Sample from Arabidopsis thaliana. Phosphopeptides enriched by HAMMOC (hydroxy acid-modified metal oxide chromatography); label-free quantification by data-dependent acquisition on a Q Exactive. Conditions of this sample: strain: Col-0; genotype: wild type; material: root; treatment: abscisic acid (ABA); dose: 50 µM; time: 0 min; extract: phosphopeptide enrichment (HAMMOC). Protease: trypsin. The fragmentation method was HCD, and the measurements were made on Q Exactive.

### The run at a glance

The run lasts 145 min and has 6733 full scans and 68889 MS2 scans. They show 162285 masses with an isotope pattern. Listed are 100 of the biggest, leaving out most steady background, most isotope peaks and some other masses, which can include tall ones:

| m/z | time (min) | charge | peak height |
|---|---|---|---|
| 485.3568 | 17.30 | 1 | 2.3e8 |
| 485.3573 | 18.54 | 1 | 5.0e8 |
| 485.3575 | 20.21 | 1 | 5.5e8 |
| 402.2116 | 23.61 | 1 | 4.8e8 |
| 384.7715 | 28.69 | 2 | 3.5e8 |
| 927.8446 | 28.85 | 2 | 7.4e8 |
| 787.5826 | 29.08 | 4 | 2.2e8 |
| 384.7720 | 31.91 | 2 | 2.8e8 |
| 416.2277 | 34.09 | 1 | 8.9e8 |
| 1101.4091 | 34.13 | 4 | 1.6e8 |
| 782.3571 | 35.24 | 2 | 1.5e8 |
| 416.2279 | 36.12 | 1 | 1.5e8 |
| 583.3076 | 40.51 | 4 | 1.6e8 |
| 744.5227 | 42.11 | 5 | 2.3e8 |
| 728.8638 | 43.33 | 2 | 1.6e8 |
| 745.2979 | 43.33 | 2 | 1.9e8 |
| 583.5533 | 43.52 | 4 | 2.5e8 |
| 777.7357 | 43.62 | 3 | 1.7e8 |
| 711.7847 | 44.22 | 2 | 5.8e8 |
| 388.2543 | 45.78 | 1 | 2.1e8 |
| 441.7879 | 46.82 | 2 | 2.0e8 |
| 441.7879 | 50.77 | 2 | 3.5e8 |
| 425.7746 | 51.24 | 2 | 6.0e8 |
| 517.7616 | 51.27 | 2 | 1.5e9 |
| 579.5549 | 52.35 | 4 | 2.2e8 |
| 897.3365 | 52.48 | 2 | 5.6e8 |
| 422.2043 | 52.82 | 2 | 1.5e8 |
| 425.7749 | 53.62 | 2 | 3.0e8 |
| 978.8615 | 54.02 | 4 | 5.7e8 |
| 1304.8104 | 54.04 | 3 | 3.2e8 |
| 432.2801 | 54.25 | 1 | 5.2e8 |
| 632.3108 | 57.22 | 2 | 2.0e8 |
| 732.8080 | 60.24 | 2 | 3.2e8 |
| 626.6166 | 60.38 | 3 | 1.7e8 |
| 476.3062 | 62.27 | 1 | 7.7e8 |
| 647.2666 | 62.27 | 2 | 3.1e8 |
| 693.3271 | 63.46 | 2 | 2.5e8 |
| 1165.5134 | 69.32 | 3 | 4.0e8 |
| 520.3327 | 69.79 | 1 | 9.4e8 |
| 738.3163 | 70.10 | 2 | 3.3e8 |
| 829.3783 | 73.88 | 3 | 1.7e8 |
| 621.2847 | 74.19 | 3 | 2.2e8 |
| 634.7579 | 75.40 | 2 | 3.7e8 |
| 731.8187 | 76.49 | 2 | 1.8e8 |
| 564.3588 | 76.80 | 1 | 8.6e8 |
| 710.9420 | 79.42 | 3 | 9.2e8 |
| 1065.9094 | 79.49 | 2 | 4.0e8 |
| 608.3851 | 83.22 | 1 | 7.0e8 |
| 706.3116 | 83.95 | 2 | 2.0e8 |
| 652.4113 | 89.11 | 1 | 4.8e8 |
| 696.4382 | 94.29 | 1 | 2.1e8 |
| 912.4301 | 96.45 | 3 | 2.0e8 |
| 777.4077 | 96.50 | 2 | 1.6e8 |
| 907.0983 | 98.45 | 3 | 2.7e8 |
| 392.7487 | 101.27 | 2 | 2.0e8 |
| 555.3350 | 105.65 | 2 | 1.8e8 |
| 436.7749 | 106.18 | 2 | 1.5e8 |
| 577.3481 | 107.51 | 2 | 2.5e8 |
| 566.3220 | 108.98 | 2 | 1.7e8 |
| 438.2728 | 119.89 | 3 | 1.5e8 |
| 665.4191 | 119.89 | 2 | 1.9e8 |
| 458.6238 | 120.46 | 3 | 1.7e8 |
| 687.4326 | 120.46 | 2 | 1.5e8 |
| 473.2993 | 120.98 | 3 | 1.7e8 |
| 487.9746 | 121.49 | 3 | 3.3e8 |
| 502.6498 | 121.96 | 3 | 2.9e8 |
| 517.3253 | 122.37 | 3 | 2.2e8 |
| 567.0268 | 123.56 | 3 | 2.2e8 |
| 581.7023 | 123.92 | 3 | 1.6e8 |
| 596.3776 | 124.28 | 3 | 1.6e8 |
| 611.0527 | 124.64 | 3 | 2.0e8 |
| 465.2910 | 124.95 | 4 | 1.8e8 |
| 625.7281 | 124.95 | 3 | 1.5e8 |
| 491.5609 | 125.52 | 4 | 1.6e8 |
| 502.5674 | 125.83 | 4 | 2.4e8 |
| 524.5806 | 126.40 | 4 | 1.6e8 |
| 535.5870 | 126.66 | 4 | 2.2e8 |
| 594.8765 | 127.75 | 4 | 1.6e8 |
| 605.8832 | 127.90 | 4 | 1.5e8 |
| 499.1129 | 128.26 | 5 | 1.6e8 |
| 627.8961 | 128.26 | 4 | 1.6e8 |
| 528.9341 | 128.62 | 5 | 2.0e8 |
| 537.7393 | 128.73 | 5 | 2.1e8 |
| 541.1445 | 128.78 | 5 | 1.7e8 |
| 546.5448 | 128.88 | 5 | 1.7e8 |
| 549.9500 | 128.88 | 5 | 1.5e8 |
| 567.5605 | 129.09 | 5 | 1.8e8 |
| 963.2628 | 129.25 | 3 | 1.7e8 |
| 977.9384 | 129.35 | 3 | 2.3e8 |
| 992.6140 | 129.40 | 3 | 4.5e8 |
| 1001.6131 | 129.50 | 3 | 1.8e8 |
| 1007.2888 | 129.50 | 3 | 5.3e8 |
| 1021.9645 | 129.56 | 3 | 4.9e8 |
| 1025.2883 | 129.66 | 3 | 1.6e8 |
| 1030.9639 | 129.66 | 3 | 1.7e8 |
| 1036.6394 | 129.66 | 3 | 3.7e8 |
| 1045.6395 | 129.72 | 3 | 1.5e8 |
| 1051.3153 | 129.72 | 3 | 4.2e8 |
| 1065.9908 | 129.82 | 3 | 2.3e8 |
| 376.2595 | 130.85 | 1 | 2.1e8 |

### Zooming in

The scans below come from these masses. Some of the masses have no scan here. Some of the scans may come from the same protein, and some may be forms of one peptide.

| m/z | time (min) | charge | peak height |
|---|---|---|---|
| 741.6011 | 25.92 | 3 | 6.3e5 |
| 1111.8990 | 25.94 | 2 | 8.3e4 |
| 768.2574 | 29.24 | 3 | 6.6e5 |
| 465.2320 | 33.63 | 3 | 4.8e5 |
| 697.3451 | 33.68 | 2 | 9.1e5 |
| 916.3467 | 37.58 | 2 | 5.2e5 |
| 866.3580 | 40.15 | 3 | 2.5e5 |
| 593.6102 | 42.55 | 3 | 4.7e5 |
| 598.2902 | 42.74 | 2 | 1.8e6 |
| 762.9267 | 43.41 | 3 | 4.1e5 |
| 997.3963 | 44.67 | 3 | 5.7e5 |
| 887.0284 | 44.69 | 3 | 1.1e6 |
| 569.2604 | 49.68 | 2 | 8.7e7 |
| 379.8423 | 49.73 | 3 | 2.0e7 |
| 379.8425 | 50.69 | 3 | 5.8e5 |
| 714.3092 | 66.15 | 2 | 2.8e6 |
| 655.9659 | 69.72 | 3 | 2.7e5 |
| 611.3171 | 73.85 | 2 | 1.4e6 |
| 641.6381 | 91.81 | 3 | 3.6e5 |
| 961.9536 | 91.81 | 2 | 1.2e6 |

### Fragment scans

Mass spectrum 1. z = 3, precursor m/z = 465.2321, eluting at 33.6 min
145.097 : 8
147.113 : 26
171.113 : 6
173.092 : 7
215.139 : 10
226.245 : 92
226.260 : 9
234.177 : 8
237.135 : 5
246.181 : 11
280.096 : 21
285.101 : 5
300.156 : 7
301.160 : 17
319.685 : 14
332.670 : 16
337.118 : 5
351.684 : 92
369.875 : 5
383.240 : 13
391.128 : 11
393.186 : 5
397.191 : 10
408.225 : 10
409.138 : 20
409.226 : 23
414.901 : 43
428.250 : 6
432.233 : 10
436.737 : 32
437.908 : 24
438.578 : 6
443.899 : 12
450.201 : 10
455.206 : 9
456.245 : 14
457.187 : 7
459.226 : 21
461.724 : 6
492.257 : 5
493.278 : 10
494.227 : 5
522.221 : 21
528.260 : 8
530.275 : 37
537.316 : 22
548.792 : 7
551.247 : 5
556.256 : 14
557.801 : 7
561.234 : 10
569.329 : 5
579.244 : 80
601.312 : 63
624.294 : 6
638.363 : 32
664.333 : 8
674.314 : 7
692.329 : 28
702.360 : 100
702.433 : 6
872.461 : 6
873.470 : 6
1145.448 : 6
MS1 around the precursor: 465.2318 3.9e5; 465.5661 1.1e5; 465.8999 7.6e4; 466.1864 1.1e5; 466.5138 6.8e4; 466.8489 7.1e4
Peak assignments:
y6 702.36
y6++ 351.68
b5 579.24
y5 601.31
y11+++ 414.90
y4 530.28
y6-CH4SO 638.36
y8++ 436.74
b6 692.33
y1 147.11
y5-CH4SO 537.32
b4 522.22
p-H2O+++ 459.23
b2 280.10
b3 409.14
y5++ 301.16
y6-CH4SO++ 319.69
y3 383.24
p-CH4SO+++ 443.90
b3-H2O 391.13
y2 246.18
b5-H2O 561.23
y7++ 408.23
int. IT 215.14
b7++ 397.19
y9++ 493.28
int. AM(+15.99)HV 455.21
int. TA-CO 145.10
a6 664.33
int. TAM(+15.99)H 457.19
y10-H2O++ 548.79
int. ELG 300.16
int. TA 173.09
y10++ 557.80
b6-H2O 674.31
y8 iso1 873.47
b11++ 624.29
int. LG 171.11
int. KELG 428.25
y8 872.46
a5 551.25
int. HV 237.14
a4 494.23
int. M(+15.99)H 285.10
Proposed peptides:
* C(+47.98)KELGITAM(+15.99)HVK, probability 90%

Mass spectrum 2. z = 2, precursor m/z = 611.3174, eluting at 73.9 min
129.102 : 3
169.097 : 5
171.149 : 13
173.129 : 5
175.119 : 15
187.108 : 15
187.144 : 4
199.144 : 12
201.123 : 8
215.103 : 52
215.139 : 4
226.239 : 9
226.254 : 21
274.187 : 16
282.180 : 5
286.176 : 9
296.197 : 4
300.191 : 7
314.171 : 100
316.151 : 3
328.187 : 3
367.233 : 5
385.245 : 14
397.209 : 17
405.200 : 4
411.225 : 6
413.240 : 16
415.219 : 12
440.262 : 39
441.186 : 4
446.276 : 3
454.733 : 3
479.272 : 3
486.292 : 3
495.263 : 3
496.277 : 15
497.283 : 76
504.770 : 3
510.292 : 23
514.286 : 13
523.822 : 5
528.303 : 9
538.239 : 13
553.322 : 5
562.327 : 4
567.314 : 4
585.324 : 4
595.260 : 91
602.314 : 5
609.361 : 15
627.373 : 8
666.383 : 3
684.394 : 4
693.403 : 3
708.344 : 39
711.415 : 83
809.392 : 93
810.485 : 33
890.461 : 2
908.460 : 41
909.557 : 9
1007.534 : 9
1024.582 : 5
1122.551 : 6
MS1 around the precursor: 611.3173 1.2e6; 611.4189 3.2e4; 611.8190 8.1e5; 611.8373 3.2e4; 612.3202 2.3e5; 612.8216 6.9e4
Peak assignments:
b3 314.17
y7 809.39
y5 595.26
y7-H3PO4 711.42
y5-H3PO4 497.28
b2 215.10
y8 908.46
y6 708.34
y4-H3PO4 440.26
y8-H3PO4 810.49
b4 413.24
y2 274.19
b6-H2O 609.36
a2 187.11
y1 175.12
b5-H2O 496.28
a4 385.25
y4 538.24
int. VV-CO 171.15
b5 514.29
int. VV 199.14
int. DVVT 415.22
a3 286.18
y9 1007.53
y9-H3PO4 909.56
int. VT 201.12
b6 627.37
int. VVT 300.19
y10 1122.55
y10-H3PO4 1024.58
p-H2O++ 602.31
int. VVT-H2O 282.18
int. VT-CO 173.13
y7++ 405.20
b7 684.39
int. TL-CO 187.14
int. TL 215.14
y3 441.19
p-H3PO4++ 562.33
y8++ 454.73
y9-H2O++ 495.26
b7-H2O 666.38
a5 486.29
Proposed peptides:
* VDVVTLGPS(+79.97)VR, probability 99%

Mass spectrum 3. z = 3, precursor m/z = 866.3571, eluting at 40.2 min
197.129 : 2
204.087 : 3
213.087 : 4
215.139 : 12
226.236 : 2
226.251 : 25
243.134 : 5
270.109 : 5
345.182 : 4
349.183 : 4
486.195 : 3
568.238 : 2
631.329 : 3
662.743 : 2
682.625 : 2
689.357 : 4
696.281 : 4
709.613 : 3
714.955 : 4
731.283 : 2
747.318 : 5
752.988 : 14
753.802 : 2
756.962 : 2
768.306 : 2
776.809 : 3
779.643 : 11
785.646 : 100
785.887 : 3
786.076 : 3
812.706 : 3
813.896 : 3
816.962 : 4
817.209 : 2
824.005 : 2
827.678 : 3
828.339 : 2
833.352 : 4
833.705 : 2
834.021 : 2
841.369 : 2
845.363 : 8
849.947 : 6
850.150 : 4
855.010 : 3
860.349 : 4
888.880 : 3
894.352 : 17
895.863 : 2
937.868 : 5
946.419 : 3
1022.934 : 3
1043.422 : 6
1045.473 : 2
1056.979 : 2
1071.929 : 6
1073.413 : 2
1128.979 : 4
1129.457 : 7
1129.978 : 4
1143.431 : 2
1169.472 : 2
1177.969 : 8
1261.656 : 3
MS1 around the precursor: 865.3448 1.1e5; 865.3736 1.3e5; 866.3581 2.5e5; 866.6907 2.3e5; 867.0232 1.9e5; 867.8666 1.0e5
Peak assignments:
y22+++ 785.65
y16++ 894.35
a2 215.14
y22++ 1177.97
y16-H3PO4++ 845.36
y20++ 1071.93
y19++ 1043.42
b2 243.13
int. PDG 270.11
y17++ 937.87
y3 349.18
p-H2O+++ 860.35
y6++ 345.18
y6 689.36
y22-H3PO4++ 1128.98
y20-H3PO4++ 1022.93
y17-H3PO4++ 888.88
y8++ 486.20
p-H3PO4+++ 833.71
y10 1143.43
int. PDGPNS 568.24
Proposed peptides:
* ELPDGPNSPTESTEGDDS(+79.97)PKDSSR, probability 90%

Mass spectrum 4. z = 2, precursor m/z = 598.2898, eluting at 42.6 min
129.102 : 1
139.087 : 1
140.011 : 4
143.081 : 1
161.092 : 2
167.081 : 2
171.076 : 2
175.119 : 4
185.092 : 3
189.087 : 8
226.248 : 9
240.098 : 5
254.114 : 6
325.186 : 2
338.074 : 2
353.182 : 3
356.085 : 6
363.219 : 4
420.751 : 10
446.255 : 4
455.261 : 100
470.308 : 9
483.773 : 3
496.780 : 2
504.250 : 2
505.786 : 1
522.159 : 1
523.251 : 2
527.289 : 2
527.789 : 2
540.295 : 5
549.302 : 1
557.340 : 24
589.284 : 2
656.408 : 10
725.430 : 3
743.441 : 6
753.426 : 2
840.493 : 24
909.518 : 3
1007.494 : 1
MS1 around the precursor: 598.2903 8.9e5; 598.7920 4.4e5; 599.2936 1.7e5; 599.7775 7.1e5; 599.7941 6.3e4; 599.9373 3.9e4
Peak assignments:
y9-H3PO4++ 455.26
y5 557.34
y8 840.49
y6 656.41
y8++ 420.75
y4 470.31
b2 189.09
b3 356.09
y7 743.44
y1 175.12
y7-H2O++ 363.22
int. PS 185.09
y9-H3PO4 909.52
y7-H2O 725.43
p-H2O++ 589.28
b3-H2O 338.07
b2-H2O 171.08
a2 161.09
int. PS-H2O 167.08
y9++ 504.25
y9 1007.49
b5-H2O 522.16
p-H3PO4++ 549.30
y10-H3PO4++ 505.79
Proposed peptides:
* STS(+79.97)PSVSPVVR, probability 99%

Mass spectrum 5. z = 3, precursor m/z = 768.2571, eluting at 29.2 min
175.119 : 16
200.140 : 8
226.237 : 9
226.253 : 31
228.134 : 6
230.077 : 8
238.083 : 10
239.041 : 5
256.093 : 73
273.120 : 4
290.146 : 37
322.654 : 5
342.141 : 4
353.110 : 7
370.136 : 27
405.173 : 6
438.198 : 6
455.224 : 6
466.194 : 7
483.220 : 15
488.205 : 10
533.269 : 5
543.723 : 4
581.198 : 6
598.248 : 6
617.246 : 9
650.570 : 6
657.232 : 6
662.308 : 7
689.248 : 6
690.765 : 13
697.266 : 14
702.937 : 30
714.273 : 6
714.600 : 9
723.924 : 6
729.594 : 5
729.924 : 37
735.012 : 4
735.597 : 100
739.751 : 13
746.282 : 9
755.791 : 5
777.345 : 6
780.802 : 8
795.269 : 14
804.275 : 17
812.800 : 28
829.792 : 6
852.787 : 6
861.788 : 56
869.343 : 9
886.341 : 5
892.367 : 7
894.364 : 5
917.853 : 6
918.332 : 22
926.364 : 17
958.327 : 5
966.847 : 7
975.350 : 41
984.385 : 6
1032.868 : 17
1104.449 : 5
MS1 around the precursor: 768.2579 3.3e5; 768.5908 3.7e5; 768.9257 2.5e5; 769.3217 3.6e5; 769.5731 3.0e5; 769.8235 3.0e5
Peak assignments:
p-H3PO4+++ 735.60
b3-H3PO4 256.09
y13++ 861.79
y15++ 975.35
y2 290.15
y13-H3PO4++ 812.80
b4-H3PO4 370.14
y14++ 918.33
y15-H3PO4++ 926.36
y12++ 804.28
y16++ 1032.87
y1 175.12
b5-H3PO4 483.22
y12-H2O++ 795.27
y11-H3PO4++ 690.77
y11++ 739.75
y8-H3PO4++ 488.21
y14-H3PO4++ 869.34
y10-H3PO4++ 617.25
int. NL-CO 200.14
int. DN 230.08
y7 892.37
y15-NH3++ 966.85
y5 662.31
b5 581.20
b6-H3PO4 598.25
y3 405.17
int. NL 228.13
y15+++ 650.57
y6 777.35
y13-H2O++ 852.79
y13-CH4SO++ 829.79
y10-H2O++ 657.23
y4 533.27
y9-H3PO4 1104.45
b16-H3PO4++ 958.33
b2 239.04
y5-H2O++ 322.65
y2-NH3 273.12
Proposed peptides:
* S(+79.97)ADNLDEM(+15.99)EET(+79.97)DDEKDDR, probability 99%

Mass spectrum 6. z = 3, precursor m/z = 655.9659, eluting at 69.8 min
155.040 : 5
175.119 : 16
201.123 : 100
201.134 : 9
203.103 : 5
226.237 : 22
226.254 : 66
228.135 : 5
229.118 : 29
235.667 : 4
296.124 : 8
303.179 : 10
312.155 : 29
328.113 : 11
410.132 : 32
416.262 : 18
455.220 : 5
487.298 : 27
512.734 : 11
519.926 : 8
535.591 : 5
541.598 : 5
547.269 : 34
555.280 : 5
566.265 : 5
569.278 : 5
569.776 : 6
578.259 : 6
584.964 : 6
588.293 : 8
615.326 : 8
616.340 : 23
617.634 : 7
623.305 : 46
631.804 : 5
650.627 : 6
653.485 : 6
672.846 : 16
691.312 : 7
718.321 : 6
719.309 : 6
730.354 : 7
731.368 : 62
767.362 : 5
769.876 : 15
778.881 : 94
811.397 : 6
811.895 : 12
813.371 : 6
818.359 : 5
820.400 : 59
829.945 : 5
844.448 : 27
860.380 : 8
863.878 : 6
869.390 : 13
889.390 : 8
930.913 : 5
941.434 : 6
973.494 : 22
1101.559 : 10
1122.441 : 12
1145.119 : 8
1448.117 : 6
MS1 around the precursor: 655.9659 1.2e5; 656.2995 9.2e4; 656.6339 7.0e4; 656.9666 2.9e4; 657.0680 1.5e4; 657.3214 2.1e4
Peak assignments:
a2 201.12
y13++ 778.88
y6 731.37
y14-H3PO4++ 820.40
p-H3PO4+++ 623.31
b3 410.13
b2 229.12
b3-H3PO4 312.16
y4 487.30
y7 844.45
y5 616.34
y8 973.49
y3 416.26
y1 175.12
y11++ 672.85
y13-H2O++ 769.88
y14++ 869.39
b9 1122.44
int. PDD 328.11
b9-H3PO4++ 512.73
y9 1101.56
y2 303.18
y14-H2O++ 860.38
y10++ 615.33
b12-H3PO4++ 691.31
y12++ 730.35
b10-H3PO4++ iso1 569.78
b10-H3PO4++ 569.28
b7-H3PO4 767.36
Proposed peptides:
* DIT(+79.97)PDDKQELDEALQR, probability 99%

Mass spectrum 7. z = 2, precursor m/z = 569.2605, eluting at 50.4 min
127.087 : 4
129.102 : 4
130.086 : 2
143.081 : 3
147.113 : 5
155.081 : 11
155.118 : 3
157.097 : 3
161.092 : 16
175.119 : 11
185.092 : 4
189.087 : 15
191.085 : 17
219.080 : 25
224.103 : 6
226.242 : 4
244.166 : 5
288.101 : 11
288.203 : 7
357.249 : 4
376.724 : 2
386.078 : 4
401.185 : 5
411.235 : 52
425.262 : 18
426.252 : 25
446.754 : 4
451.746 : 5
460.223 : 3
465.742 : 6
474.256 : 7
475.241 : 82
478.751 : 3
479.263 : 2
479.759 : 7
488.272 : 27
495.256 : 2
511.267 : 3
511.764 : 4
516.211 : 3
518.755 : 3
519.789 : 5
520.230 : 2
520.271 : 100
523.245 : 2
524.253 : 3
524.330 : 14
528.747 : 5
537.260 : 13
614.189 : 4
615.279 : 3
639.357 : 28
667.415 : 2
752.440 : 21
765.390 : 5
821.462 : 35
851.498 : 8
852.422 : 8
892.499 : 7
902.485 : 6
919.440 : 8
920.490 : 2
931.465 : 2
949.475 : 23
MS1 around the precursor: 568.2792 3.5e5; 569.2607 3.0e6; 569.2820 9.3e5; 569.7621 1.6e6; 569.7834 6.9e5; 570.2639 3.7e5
Peak assignments:
p-H3PO4++ 520.27
y7-H3PO4++ 411.24
y7-H3PO4 821.46
y5 639.36
b2 219.08
y6 752.44
y3 425.26
a2 191.09
y4 524.33
p-CH4SO++ 537.26
b2-CH4SO 155.08
b3-H3PO4 288.10
y1 175.12
y7 919.44
y2 288.20
y8-H3PO4 892.50
b4-H3PO4 401.19
b3 386.08
b5 614.19
y8-H3PO4++ 446.75
y7++ 460.22
b5-H3PO4 516.21
b6-H3PO4 615.28
y6++ 376.72
Proposed peptides:
* M(+15.99)AS(+79.97)IDVHLR, probability 99%

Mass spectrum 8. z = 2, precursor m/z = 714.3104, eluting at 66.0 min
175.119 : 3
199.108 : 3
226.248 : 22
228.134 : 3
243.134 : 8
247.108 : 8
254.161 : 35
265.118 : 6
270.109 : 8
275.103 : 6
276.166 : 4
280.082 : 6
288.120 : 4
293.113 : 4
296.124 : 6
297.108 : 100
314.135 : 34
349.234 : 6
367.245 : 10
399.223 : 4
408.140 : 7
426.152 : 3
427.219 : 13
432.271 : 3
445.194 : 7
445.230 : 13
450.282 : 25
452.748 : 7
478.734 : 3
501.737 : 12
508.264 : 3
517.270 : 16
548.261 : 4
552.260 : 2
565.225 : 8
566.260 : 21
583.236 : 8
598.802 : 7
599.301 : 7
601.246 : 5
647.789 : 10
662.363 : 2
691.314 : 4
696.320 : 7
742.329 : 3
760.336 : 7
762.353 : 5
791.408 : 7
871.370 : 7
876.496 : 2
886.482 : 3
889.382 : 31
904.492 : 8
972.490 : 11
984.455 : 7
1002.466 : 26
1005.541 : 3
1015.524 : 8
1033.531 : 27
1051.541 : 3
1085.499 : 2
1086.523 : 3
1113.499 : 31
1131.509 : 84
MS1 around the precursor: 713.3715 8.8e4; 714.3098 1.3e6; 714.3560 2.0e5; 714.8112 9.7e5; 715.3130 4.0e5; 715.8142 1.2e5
Peak assignments:
y2 297.11
b9 1131.51
b2 254.16
b7 889.38
b9-H2O 1113.50
b9-H3PO4 1033.53
b8 1002.47
b4-H3PO4 450.28
b9++ 566.26
b9-H3PO4++ 517.27
b8++ 501.74
b3 367.25
b10++ 647.79
int. EL 243.13
b8-H3PO4 904.49
b6 760.34
b8-H3PO4++ 452.75
b7-H2O 871.37
b10-H3PO4++ iso1 599.30
b8-H2O 984.46
y3-H2O 408.14
b7++ 445.19
b7-H3PO4 791.41
b10-H3PO4++ 598.80
int. EY-CO 265.12
b3-H2O 349.23
int. EY-H2O 275.10
b4 548.26
int. EY 293.11
y3 426.15
b6-H2O 742.33
b6-H3PO4 662.36
Proposed peptides:
* RPIT(+79.97)PDELEYD, probability 99%

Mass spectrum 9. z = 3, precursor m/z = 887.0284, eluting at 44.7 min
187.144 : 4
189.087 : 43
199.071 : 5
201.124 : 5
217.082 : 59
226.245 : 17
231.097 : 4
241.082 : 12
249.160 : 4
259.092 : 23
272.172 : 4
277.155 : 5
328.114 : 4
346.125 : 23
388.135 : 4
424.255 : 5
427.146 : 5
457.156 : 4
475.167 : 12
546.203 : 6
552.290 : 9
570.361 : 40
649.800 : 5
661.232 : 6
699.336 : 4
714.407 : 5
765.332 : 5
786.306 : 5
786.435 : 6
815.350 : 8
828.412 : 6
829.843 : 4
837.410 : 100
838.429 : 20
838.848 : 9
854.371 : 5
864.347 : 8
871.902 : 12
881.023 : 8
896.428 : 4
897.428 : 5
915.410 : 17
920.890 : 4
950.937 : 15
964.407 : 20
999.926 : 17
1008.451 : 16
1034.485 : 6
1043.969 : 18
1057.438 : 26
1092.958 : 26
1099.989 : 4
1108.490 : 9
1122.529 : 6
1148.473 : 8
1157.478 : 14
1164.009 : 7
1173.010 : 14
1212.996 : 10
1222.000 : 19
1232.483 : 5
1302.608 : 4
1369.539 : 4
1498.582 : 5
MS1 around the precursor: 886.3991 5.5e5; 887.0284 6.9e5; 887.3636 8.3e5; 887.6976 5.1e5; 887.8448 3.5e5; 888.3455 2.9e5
Peak assignments:
b2 217.08
a2 189.09
y5 570.36
y19++ 1092.96
y18++ 1057.44
b3 346.13
int. EE 259.09
y16++ 964.41
y21++ 1222.00
y19-H3PO4++ 1043.97
y17++ 999.93
y16-H3PO4++ 915.41
y18-H3PO4++ 1008.45
y17-H3PO4++ 950.94
y21-H3PO4++ 1173.01
y20++ 1157.48
b4 475.17
int. EE-H2O 241.08
y15-H3PO4++ 871.90
y21-H2O++ 1213.00
y20-H3PO4++ 1108.49
p-H2O+++ 881.02
y14++ 864.35
y20-H2O++ 1148.47
b5 546.20
y7 786.44
b6 661.23
int. SI 201.12
int. PPTK 424.26
b2-H2O 199.07
p-H3PO4+++ 854.37
b4-H2O 457.16
int. EEE 388.14
y11 1302.61
int. EE-CO 231.10
b3-H2O 328.11
y15++ 920.89
Proposed peptides:
* SEEEADASIS(+79.97)EEEEEESEPPTKK, probability 98%

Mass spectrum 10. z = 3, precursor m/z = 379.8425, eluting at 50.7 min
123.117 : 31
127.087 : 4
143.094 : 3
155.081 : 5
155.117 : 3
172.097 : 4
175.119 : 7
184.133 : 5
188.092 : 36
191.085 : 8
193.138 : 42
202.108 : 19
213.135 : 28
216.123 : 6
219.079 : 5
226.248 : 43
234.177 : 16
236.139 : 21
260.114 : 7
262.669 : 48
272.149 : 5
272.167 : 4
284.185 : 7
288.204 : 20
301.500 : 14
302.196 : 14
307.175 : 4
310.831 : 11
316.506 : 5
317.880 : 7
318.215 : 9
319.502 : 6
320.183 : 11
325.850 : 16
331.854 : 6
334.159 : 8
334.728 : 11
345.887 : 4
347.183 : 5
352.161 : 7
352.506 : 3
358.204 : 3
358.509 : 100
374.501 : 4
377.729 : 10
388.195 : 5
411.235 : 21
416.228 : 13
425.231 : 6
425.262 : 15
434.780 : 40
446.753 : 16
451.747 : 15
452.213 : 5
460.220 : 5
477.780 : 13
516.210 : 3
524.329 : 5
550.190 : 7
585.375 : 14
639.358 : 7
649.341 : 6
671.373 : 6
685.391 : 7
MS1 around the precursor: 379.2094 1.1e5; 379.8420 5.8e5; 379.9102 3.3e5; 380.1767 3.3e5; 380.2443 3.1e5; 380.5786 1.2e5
Same neutral mass as scan 7, at another charge and at about the same time. The peaks in common include scan 7's b2, y1, y2, y3, y4, y5 and y7++.
Peak assignments:
p-CH4SO+++ 358.51
y4++ 262.67
y3++ 213.14
y7-H3PO4++ 411.24
y2 288.20
y8-H3PO4++ 446.75
y3 425.26
y5++ 320.18
a2 191.09
y5 639.36
b5-CH4SO 550.19
y1 175.12
int. DVH 352.16
b2 219.08
y4 524.33
b2-CH4SO 155.08
p-H3PO4+++ 347.18
y7++ 460.22
b5-H3PO4 516.21
Proposed peptides:
* M(+15.99)AS(+79.97)IDVHLR, probability 99%

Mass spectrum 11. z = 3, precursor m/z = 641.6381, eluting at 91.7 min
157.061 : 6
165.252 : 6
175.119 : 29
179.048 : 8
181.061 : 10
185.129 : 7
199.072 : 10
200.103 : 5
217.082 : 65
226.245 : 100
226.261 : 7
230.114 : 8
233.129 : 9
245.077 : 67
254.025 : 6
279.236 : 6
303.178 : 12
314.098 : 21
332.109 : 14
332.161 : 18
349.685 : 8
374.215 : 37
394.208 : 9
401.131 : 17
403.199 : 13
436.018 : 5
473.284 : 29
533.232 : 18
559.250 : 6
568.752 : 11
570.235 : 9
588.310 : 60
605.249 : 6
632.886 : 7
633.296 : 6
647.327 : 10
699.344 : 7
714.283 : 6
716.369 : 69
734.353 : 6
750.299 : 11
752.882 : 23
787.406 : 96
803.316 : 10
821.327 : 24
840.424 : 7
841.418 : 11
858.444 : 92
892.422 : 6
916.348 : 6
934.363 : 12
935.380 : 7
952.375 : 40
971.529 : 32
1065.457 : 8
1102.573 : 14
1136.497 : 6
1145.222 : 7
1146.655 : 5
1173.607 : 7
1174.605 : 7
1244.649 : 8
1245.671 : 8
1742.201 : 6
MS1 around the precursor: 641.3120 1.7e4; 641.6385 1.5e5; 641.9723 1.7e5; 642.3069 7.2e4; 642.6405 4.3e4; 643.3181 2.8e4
Peak assignments:
y7 787.41
y8 858.44
y6 716.37
b2 245.08
a2 217.08
y5 588.31
b9 952.38
y3 374.22
y9 971.53
y1 175.12
y4 473.28
b8 821.33
y14++ 752.88
b3-H2O 314.10
int. PYA 332.16
b4-H2O 401.13
y10 1102.57
b3 332.11
int. PYAA 403.20
b9-H2O 934.36
y2 303.18
b7 750.30
y8-NH3 841.42
int. PYAAML 647.33
b8-H2O 803.32
y7++ 394.21
y12 1244.65
y6-H2O++ 349.69
b10 1065.46
int. LA 185.13
y11 iso1 1174.61
y6-NH3 699.34
y11 1173.61
b11 1136.50
int. AQ 200.10
Proposed peptides:
* DESSPYAAMLAAQDVAQR, probability 99%

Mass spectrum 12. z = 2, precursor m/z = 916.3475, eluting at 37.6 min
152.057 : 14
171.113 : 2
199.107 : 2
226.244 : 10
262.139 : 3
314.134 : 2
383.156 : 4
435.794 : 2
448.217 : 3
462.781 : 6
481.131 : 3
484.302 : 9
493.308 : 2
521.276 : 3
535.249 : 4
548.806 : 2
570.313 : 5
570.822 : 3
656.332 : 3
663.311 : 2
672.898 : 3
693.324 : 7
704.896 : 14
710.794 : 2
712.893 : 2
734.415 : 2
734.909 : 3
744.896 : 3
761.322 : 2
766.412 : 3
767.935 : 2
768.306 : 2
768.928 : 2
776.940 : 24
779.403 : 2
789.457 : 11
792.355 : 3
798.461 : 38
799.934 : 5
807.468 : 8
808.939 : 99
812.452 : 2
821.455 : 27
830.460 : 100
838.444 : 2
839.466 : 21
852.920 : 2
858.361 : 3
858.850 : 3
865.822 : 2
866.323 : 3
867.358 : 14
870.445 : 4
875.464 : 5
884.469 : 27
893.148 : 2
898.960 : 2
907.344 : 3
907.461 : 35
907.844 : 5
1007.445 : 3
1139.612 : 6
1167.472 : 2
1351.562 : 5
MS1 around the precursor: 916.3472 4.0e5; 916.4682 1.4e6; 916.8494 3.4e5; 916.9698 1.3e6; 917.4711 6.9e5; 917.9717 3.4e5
Peak assignments:
p-H3PO4++ 867.36
y11 1351.56
p-NH3++ 907.84
y4 535.25
b4-H3PO4 383.16
y2 262.14
b4 481.13
y8 1007.45
p-H2O++ 907.34
y3 448.22
y6 792.36
y14++ iso1 866.32
y12-H3PO4++ 710.79
y5 663.31
y13-H3PO4++ 768.31
y14++ 865.82
b3 314.13
a2 171.11
b2 199.11
y9 1167.47
Proposed peptides:
* TPDS(+79.97)PSC(+57.02)SQEQSWDK, probability 90%

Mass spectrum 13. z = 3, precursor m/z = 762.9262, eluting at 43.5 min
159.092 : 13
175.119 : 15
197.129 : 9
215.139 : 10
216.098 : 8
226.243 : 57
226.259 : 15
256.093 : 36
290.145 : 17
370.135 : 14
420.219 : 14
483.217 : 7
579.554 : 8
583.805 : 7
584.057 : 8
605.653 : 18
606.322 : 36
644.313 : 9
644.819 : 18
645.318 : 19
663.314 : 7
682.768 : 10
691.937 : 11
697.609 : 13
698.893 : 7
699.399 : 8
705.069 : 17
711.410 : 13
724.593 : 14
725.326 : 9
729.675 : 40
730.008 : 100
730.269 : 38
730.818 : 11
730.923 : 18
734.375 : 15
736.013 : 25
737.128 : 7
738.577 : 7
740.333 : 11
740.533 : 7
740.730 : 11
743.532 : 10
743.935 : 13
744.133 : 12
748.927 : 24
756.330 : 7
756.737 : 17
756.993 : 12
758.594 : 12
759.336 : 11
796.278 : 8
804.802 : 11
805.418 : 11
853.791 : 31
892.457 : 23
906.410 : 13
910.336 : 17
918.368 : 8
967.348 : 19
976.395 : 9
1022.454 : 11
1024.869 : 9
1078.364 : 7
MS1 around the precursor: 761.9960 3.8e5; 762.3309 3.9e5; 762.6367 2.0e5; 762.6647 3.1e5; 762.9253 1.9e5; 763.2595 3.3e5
Against scan 5, the neutral mass is about 15.99 Da lighter. The peaks in common include scan 5's y1 and y2. Moved by the same mass, divided by the ion's charge: that scan's y12++ to 796.28, y13++ to 853.79, y14++ to 910.34, y15++ to 967.35, y16++ to 1024.87.
Peak assignments:
p-H3PO4+++ 730.27
b3-H3PO4 256.09
y13++ 853.79
y15++ 967.35
y2 290.15
y14++ 910.34
y1 175.12
b4-H3PO4 370.14
y6-H2O 759.34
y13-H3PO4++ 804.80
y11-H3PO4++ 682.77
y16++ 1024.87
y12++ 796.28
y15-H3PO4++ 918.37
b5-H3PO4 483.22
Proposed peptides:
* S(+79.97)ADNLDEMEET(+79.97)DDEKDDR, probability 90%

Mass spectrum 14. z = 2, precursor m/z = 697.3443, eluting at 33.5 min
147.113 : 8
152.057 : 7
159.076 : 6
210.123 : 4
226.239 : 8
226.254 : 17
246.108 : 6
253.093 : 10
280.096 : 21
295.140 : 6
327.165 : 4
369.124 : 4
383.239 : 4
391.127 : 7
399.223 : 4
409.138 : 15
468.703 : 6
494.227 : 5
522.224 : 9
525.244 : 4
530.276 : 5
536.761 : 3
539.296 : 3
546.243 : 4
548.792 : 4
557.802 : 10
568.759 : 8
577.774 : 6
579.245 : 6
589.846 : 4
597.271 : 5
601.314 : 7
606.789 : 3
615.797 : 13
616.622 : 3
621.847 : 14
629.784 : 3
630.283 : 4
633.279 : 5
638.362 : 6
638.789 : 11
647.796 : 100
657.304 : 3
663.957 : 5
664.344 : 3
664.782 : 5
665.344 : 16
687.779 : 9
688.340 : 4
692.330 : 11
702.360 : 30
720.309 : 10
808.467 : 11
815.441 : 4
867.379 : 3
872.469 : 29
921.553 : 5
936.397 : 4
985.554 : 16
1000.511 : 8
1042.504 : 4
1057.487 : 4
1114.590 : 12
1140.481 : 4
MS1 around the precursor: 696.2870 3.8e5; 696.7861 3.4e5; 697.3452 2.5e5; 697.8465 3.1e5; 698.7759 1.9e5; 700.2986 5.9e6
Same neutral mass as scan 1, in a different charge state and at about the same time. Shared peaks include that scan's b6, y1, y3, y4, y5, y6, y8 and y10++.
Peak assignments:
y6 702.36
y8 872.47
b2 280.10
y9 985.55
p-CH4SO++ 665.34
b3 409.14
y11++ 621.85
y10 1114.59
b6 692.33
y8-CH4SO 808.47
y10++ 557.80
b4 522.22
y1 147.11
y5 601.31
b3-H2O 391.13
y6-CH4SO 638.36
b5 579.25
y9-CH4SO 921.55
y4 530.28
a4 494.23
y3 383.24
y7 815.44
y10-H2O++ 548.79
y7-H2O++ 399.22
p-H2O++ 688.34
y11-CH4SO++ 589.85
Proposed peptides:
* C(+47.98)KELGITAM(+15.99)HVK, probability 90%

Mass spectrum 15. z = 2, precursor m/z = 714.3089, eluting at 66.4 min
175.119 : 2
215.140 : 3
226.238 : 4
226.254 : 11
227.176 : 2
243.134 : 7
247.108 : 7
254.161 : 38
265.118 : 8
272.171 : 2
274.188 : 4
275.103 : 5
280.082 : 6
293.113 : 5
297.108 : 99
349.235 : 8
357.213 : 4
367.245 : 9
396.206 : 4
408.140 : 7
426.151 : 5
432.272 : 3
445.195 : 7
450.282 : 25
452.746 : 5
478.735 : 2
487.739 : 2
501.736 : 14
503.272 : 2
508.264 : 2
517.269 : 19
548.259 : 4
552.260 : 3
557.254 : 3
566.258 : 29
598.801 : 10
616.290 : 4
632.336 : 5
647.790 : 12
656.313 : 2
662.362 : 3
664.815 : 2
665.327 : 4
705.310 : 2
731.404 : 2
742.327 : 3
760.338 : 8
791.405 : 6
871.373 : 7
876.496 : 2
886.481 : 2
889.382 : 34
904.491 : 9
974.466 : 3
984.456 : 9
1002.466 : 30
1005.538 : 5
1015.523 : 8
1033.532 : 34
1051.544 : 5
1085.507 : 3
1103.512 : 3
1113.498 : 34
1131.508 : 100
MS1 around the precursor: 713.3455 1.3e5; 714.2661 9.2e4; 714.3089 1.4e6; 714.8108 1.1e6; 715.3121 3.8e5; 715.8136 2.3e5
The same precursor as scan 8 and at about the same time. Recurring here: scan 8's b7++, b8, b8++, b9, b9++, b10++, y2 and y3.
Peak assignments:
b9 1131.51
y2 297.11
b2 254.16
b9-H3PO4 1033.53
b7 889.38
b9-H2O 1113.50
b8 1002.47
b9++ 566.26
b4-H3PO4 450.28
b9-H3PO4++ 517.27
b8++ 501.74
b10++ 647.79
b10-H3PO4++ 598.80
b3 367.25
b8-H3PO4 904.49
b8-H2O 984.46
b6 760.34
b3-H2O 349.24
int. EY-CO 265.12
int. EL 243.13
b7++ 445.20
b7-H2O 871.37
y3-H2O 408.14
b7-H3PO4 791.41
y3 426.15
int. EY-H2O 275.10
b8-H3PO4++ 452.75
int. EY 293.11
b4 548.26
b7-H3PO4++ 396.21
b6-H2O 742.33
b6-H3PO4 662.36
a8 974.47
b9-H2O++ 557.25
a9 1103.51
int. EL-CO 215.14
p-H2O++ 705.31
Proposed peptides:
* RPIT(+79.97)PDELEYD, probability 99%

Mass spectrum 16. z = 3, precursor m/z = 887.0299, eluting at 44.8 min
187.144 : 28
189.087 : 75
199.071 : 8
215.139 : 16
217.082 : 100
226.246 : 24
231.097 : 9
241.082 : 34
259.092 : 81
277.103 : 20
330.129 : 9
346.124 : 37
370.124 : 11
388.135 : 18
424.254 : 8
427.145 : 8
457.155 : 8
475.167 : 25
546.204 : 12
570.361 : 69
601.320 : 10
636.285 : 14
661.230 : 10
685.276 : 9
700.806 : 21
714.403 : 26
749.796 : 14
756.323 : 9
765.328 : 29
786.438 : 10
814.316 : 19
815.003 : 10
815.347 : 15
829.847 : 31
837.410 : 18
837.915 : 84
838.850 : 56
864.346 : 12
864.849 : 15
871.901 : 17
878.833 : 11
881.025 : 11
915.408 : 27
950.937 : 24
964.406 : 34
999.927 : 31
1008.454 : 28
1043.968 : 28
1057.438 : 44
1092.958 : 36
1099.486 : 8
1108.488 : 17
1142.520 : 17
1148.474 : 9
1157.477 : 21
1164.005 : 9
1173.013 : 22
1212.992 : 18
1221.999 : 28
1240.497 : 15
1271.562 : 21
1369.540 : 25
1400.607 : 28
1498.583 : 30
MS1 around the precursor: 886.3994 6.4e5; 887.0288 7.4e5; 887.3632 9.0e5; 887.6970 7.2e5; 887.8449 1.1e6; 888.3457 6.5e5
The same precursor as scan 9 and at about the same time. The peaks in common include scan 9's y7, y14++, y16++, y17++, y18++, y19++, y20++ and y21++.
Peak assignments:
b2 217.08
int. EE 259.09
a2 189.09
y5 570.36
y18++ 1057.44
b3 346.12
y19++ 1092.96
int. EE-H2O 241.08
y16++ 964.41
y17++ 999.93
y21++ 1222.00
y18-H3PO4++ 1008.45
y19-H3PO4++ 1043.97
b4 475.17
y17-H3PO4++ 950.94
y21-H3PO4++ 1173.01
y20++ 1157.48
int. EEE 388.14
y21-H2O++ 1212.99
y15-H3PO4++ 871.90
y20-H3PO4++ 1108.49
y14++ iso1 864.85
b5 546.20
y14++ 864.35
p-H2O+++ 881.03
int. EEE-H2O 370.12
y21+++ 815.00
y7 786.44
b6 661.23
y20-H2O++ 1148.47
int. EE-CO 231.10
int. EEA 330.13
b2-H2O 199.07
int. PPTK 424.25
b4-H2O 457.16
Proposed peptides:
* SEEEADASIS(+79.97)EEEEEESEPPTKK, probability 65%
* SEEEADASISEEEEEES(+79.97)EPPTKK, probability 25%
The site of the modification is ambiguous.

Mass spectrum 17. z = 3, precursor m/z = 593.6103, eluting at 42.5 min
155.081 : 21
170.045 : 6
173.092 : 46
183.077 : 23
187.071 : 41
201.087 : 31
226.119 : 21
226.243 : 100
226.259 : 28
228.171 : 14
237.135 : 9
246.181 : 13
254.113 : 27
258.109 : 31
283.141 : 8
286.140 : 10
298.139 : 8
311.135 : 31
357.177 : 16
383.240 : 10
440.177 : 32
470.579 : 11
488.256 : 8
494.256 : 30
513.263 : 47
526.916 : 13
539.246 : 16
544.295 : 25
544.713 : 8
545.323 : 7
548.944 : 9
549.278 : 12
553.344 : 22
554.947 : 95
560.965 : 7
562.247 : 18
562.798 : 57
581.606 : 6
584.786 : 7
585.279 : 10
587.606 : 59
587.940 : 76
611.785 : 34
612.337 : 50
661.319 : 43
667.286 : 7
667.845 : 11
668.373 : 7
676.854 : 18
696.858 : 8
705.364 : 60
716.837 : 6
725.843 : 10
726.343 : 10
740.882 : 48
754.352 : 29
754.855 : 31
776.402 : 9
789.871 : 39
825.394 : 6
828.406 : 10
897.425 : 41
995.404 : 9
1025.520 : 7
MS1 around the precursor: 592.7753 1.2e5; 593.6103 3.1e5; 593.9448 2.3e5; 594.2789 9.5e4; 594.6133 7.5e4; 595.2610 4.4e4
Peak assignments:
p-NH3+++ 587.94
y13-H3PO4++ 705.36
p-H2O+++ 587.61
y10-H3PO4++ 562.80
y11-H3PO4++ 612.34
y14-H3PO4++ 740.88
y9-H3PO4++ 513.26
a2 173.09
y11++ 661.32
int. GE 187.07
y8-H3PO4 897.43
y14++ 789.87
y10++ 611.79
b5-H2O 440.18
b2 201.09
b4-H2O 311.14
int. AGE 258.11
y13++ iso1 754.86
y13++ 754.35
b3-H2O 254.11
b2-H2O 183.08
y5 553.34
y9++ 562.25
y12-H3PO4++ 676.85
int. AGEV 357.18
b6-H2O 539.25
y2-H2O 228.17
y2 246.18
y14+++ 526.92
y12++ iso1 726.34
y12++ 725.84
y3 383.24
y7 828.41
int. GEV 286.14
int. HV 237.14
y15-H3PO4++ 776.40
y8 995.40
y6 668.37
y9-H3PO4 1025.52
y15++ 825.39
y12-H2O++ 716.84
Proposed peptides:
* EAAGEVVKS(+79.97)C(+57.02)DGLHVK, probability 99%

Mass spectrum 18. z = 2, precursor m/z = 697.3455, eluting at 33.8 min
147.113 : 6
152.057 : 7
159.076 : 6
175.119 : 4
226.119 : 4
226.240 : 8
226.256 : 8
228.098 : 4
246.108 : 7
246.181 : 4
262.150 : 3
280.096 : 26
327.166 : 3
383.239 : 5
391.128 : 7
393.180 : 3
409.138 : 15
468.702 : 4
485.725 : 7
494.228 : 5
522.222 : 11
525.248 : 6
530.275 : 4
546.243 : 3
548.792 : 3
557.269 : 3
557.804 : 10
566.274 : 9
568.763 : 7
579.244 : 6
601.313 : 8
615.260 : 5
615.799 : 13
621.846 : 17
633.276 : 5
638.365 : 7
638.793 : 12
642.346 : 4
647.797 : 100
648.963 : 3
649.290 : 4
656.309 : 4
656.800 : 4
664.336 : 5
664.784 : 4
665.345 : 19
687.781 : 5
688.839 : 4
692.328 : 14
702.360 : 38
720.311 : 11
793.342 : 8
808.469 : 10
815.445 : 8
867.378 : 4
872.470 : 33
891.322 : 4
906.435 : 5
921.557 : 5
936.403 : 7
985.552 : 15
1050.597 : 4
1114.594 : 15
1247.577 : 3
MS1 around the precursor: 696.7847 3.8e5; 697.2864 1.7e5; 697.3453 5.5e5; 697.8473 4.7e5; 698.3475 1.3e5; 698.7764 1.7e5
The same neutral mass as scan 1, in a different charge state and at about the same time. The peaks in common include that scan's y1, y2, y3, y4, y5, y6, y8 and y10++.
Peak assignments:
y6 702.36
y8 872.47
b2 280.10
p-CH4SO++ 665.35
y11++ 621.85
b3 409.14
y9 985.55
y10 1114.59
b6 692.33
b4 522.22
y8-CH4SO 808.47
y10++ 557.80
y5 601.31
y7 815.45
y6-CH4SO 638.37
b3-H2O 391.13
y1 147.11
b5 579.24
y9-CH4SO 921.56
a4 494.23
y3 383.24
a6 664.34
y10-CH4SO 1050.60
y4 530.28
y2 246.18
y10-H2O++ 548.79
b11 1247.58
Proposed peptides:
* C(+47.98)KELGITAM(+15.99)HVK, probability 90%

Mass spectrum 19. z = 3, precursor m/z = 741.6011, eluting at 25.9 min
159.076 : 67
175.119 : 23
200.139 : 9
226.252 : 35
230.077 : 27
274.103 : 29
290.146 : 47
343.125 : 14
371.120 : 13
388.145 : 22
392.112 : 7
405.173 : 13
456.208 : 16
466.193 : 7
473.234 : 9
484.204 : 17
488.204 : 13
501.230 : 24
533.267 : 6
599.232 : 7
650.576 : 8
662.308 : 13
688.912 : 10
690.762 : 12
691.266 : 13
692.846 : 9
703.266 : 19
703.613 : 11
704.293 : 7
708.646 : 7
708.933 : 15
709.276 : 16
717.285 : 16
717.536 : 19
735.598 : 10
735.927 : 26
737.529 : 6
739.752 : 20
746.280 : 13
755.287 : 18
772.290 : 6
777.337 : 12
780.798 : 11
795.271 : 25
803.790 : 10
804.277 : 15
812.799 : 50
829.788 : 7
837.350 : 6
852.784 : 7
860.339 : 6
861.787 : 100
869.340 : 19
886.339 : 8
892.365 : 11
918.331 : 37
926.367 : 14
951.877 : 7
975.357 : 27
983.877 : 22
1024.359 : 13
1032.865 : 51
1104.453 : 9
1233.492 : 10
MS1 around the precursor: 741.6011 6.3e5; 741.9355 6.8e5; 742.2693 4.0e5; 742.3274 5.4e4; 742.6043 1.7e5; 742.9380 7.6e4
Against scan 5, the neutral mass is about 79.97 Da lighter. The peaks in common include that scan's y6, y7, y11++, y12++, y13++, y14++, y15++ and y16++. Shifted by that mass: that scan's b2 to 159.08, b5 to 501.23.
Peak assignments:
y13++ 861.79
b2 159.08
y16++ 1032.87
y13-H3PO4++ 812.80
y2 290.15
y14++ 918.33
b3 274.10
int. DN 230.08
y15++ 975.36
p-NH3+++ 735.93
y12-H2O++ 795.27
b5 501.23
y1 175.12
b4 388.15
y16-H3PO4++ 983.88
y11++ 739.75
y14-H3PO4++ 869.34
y12-H3PO4++ 755.29
b5-NH3 484.20
y12++ 804.28
y15-H3PO4++ 926.37
y8-H3PO4++ 488.20
y5 662.31
y16-NH3++ 1024.36
y11-H3PO4++ iso1 691.27
b4-NH3 371.12
y3 405.17
y11-H3PO4++ 690.76
y6 777.34
y7 892.37
y16+++ 688.91
p-H2O+++ 735.60
y10-H3PO4 1233.49
y9-H3PO4 1104.45
a5 473.23
y13-H2O++ 852.78
int. DEM(+15.99) 392.11
b6-NH3 599.23
y13-CH4SO++ 829.79
y4 533.27
Proposed peptides:
* SADNLDEM(+15.99)EET(+79.97)DDEKDDR, probability 99%

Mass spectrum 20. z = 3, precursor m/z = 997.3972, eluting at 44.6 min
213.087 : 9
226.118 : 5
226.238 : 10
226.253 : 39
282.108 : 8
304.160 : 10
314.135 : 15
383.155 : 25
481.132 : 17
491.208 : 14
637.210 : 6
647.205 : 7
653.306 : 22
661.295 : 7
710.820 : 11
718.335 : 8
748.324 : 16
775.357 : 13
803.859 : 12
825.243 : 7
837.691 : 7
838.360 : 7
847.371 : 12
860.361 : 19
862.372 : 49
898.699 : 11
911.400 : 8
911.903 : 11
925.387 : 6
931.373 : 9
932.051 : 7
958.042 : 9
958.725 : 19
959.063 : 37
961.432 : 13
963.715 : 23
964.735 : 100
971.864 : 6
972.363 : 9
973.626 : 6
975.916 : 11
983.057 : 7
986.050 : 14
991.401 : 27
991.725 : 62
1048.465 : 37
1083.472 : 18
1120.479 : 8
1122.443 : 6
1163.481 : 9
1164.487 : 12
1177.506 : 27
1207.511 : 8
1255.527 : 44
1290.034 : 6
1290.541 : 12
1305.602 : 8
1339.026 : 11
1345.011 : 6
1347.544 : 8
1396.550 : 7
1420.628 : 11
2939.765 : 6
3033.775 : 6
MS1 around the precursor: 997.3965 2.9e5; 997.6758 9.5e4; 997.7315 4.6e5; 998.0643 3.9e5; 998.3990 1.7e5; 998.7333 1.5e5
Relative to scan 12, this peptide measures about 1158.49 Da heavier. The peaks in common include that scan's b3 and b4. Shifted by that mass: scan 12's y2 to 1420.63 (y12 here).
Peak assignments:
p-H3PO4+++ 964.74
p-NH3+++ 991.73
y7 862.37
y21++ 1255.53
y9 1048.47
p-H2O+++ 991.40
y10 1177.51
b4-H3PO4 383.16
y24+++ 963.72
y11++ 653.31
y18++ 1083.47
b4 481.13
y6 748.32
b3 314.14
y8 961.43
y14++ 847.37
y22-H3PO4++ iso1 1290.54
y13++ 803.86
y15++ iso1 911.90
y22++ 1339.03
y16++ 975.92
y12++ 710.82
y12 1420.63
y2 304.16
b16++ iso1 972.36
y19++ 1163.48
int. PD 213.09
y11 1305.60
y15++ 911.40
y23-H3PO4++ 1347.54
b7 825.24
y14-H2O++ 838.36
b6-H2O 647.21
y5 661.30
y23++ 1396.55
y22-H3PO4++ 1290.03
b16++ 971.86
Proposed peptides:
* TPDS(+79.97)PSC(+57.02)SQEQSWDKESVNSNNEER, probability 99%

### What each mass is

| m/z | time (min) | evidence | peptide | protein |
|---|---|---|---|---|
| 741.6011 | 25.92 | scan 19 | SADNLDEM(+15.99)EET(+79.97)DDEKDDR | SGR2 |
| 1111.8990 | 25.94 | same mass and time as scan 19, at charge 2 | SADNLDEM(+15.99)EET(+79.97)DDEKDDR | SGR2 |
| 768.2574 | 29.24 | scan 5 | S(+79.97)ADNLDEM(+15.99)EET(+79.97)DDEKDDR | SGR2 |
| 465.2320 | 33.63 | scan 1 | C(+47.98)KELGITAM(+15.99)HVK | RPS14A (or a close relative) |
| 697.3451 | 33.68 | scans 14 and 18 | C(+47.98)KELGITAM(+15.99)HVK | RPS14A (or a close relative) |
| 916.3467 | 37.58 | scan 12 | TPDS(+79.97)PSC(+57.02)SQEQSWDK | SGR2 |
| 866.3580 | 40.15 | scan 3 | ELPDGPNSPTESTEGDDS(+79.97)PKDSSR | SGR2 |
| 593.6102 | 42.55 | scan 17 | EAAGEVVKS(+79.97)C(+57.02)DGLHVK | Calmodulin-binding domain-containing protein (A0A178UEC3) |
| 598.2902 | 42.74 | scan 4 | STS(+79.97)PSVSPVVR | Calmodulin-binding domain-containing protein (A0A178UEC3) |
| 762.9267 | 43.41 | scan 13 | S(+79.97)ADNLDEMEET(+79.97)DDEKDDR | SGR2 |
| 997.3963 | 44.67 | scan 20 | TPDS(+79.97)PSC(+57.02)SQEQSWDKESVNSNNEER | SGR2 |
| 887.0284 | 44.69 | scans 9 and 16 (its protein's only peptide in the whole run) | SEEEADASIS(+79.97)EEEEEESEPPTKK | ORTH1 (rests on one peptide) |
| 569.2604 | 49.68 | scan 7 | M(+15.99)AS(+79.97)IDVHLR | PPC1 |
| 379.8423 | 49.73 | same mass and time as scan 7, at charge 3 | M(+15.99)AS(+79.97)IDVHLR | PPC1 |
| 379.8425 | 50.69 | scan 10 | M(+15.99)AS(+79.97)IDVHLR | PPC1 |
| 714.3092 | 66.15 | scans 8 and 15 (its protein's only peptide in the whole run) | RPIT(+79.97)PDELEYD | NAA20 (rests on one peptide) |
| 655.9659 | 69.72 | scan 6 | DIT(+79.97)PDDKQELDEALQR | PPC1 (or a close relative) |
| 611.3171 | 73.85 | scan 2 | VDVVTLGPS(+79.97)VR | RPS14A |
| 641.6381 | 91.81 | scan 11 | DESSPYAAMLAAQDVAQR | RPS14A (or a close relative) |
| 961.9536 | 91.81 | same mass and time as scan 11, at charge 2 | DESSPYAAMLAAQDVAQR | RPS14A (or a close relative) |

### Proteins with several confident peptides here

- Scans 1, 2, 11, 14 and 18: 3 peptides of Small ribosomal subunit protein uS11z (RPS14A, Q9SIH0). These scans cover residues 11-21 and 66-95 of its 150 residues. 2 of the peptides could also come from a close relative.
- Scans 3, 5, 12, 13, 19 and 20: 4 peptides of Phospholipase SGR2 (SGR2, Q8W5R2). These scans cover residues 580-604, 794-811 and 869-892 of its 933 residues.
- Scans 4 and 17: 2 peptides of Calmodulin-binding domain-containing protein (AXX17_At5g07580, A0A178UEC3). These scans cover residues 141-156 and 162-172 of its 561 residues.
- Scans 6, 7 and 10: 2 peptides of Phosphoenolpyruvate carboxylase 1 (PPC1, Q9MAH0). These scans cover residues 9-17 and 200-215 of its 967 residues. 1 of the peptides could also come from a close relative.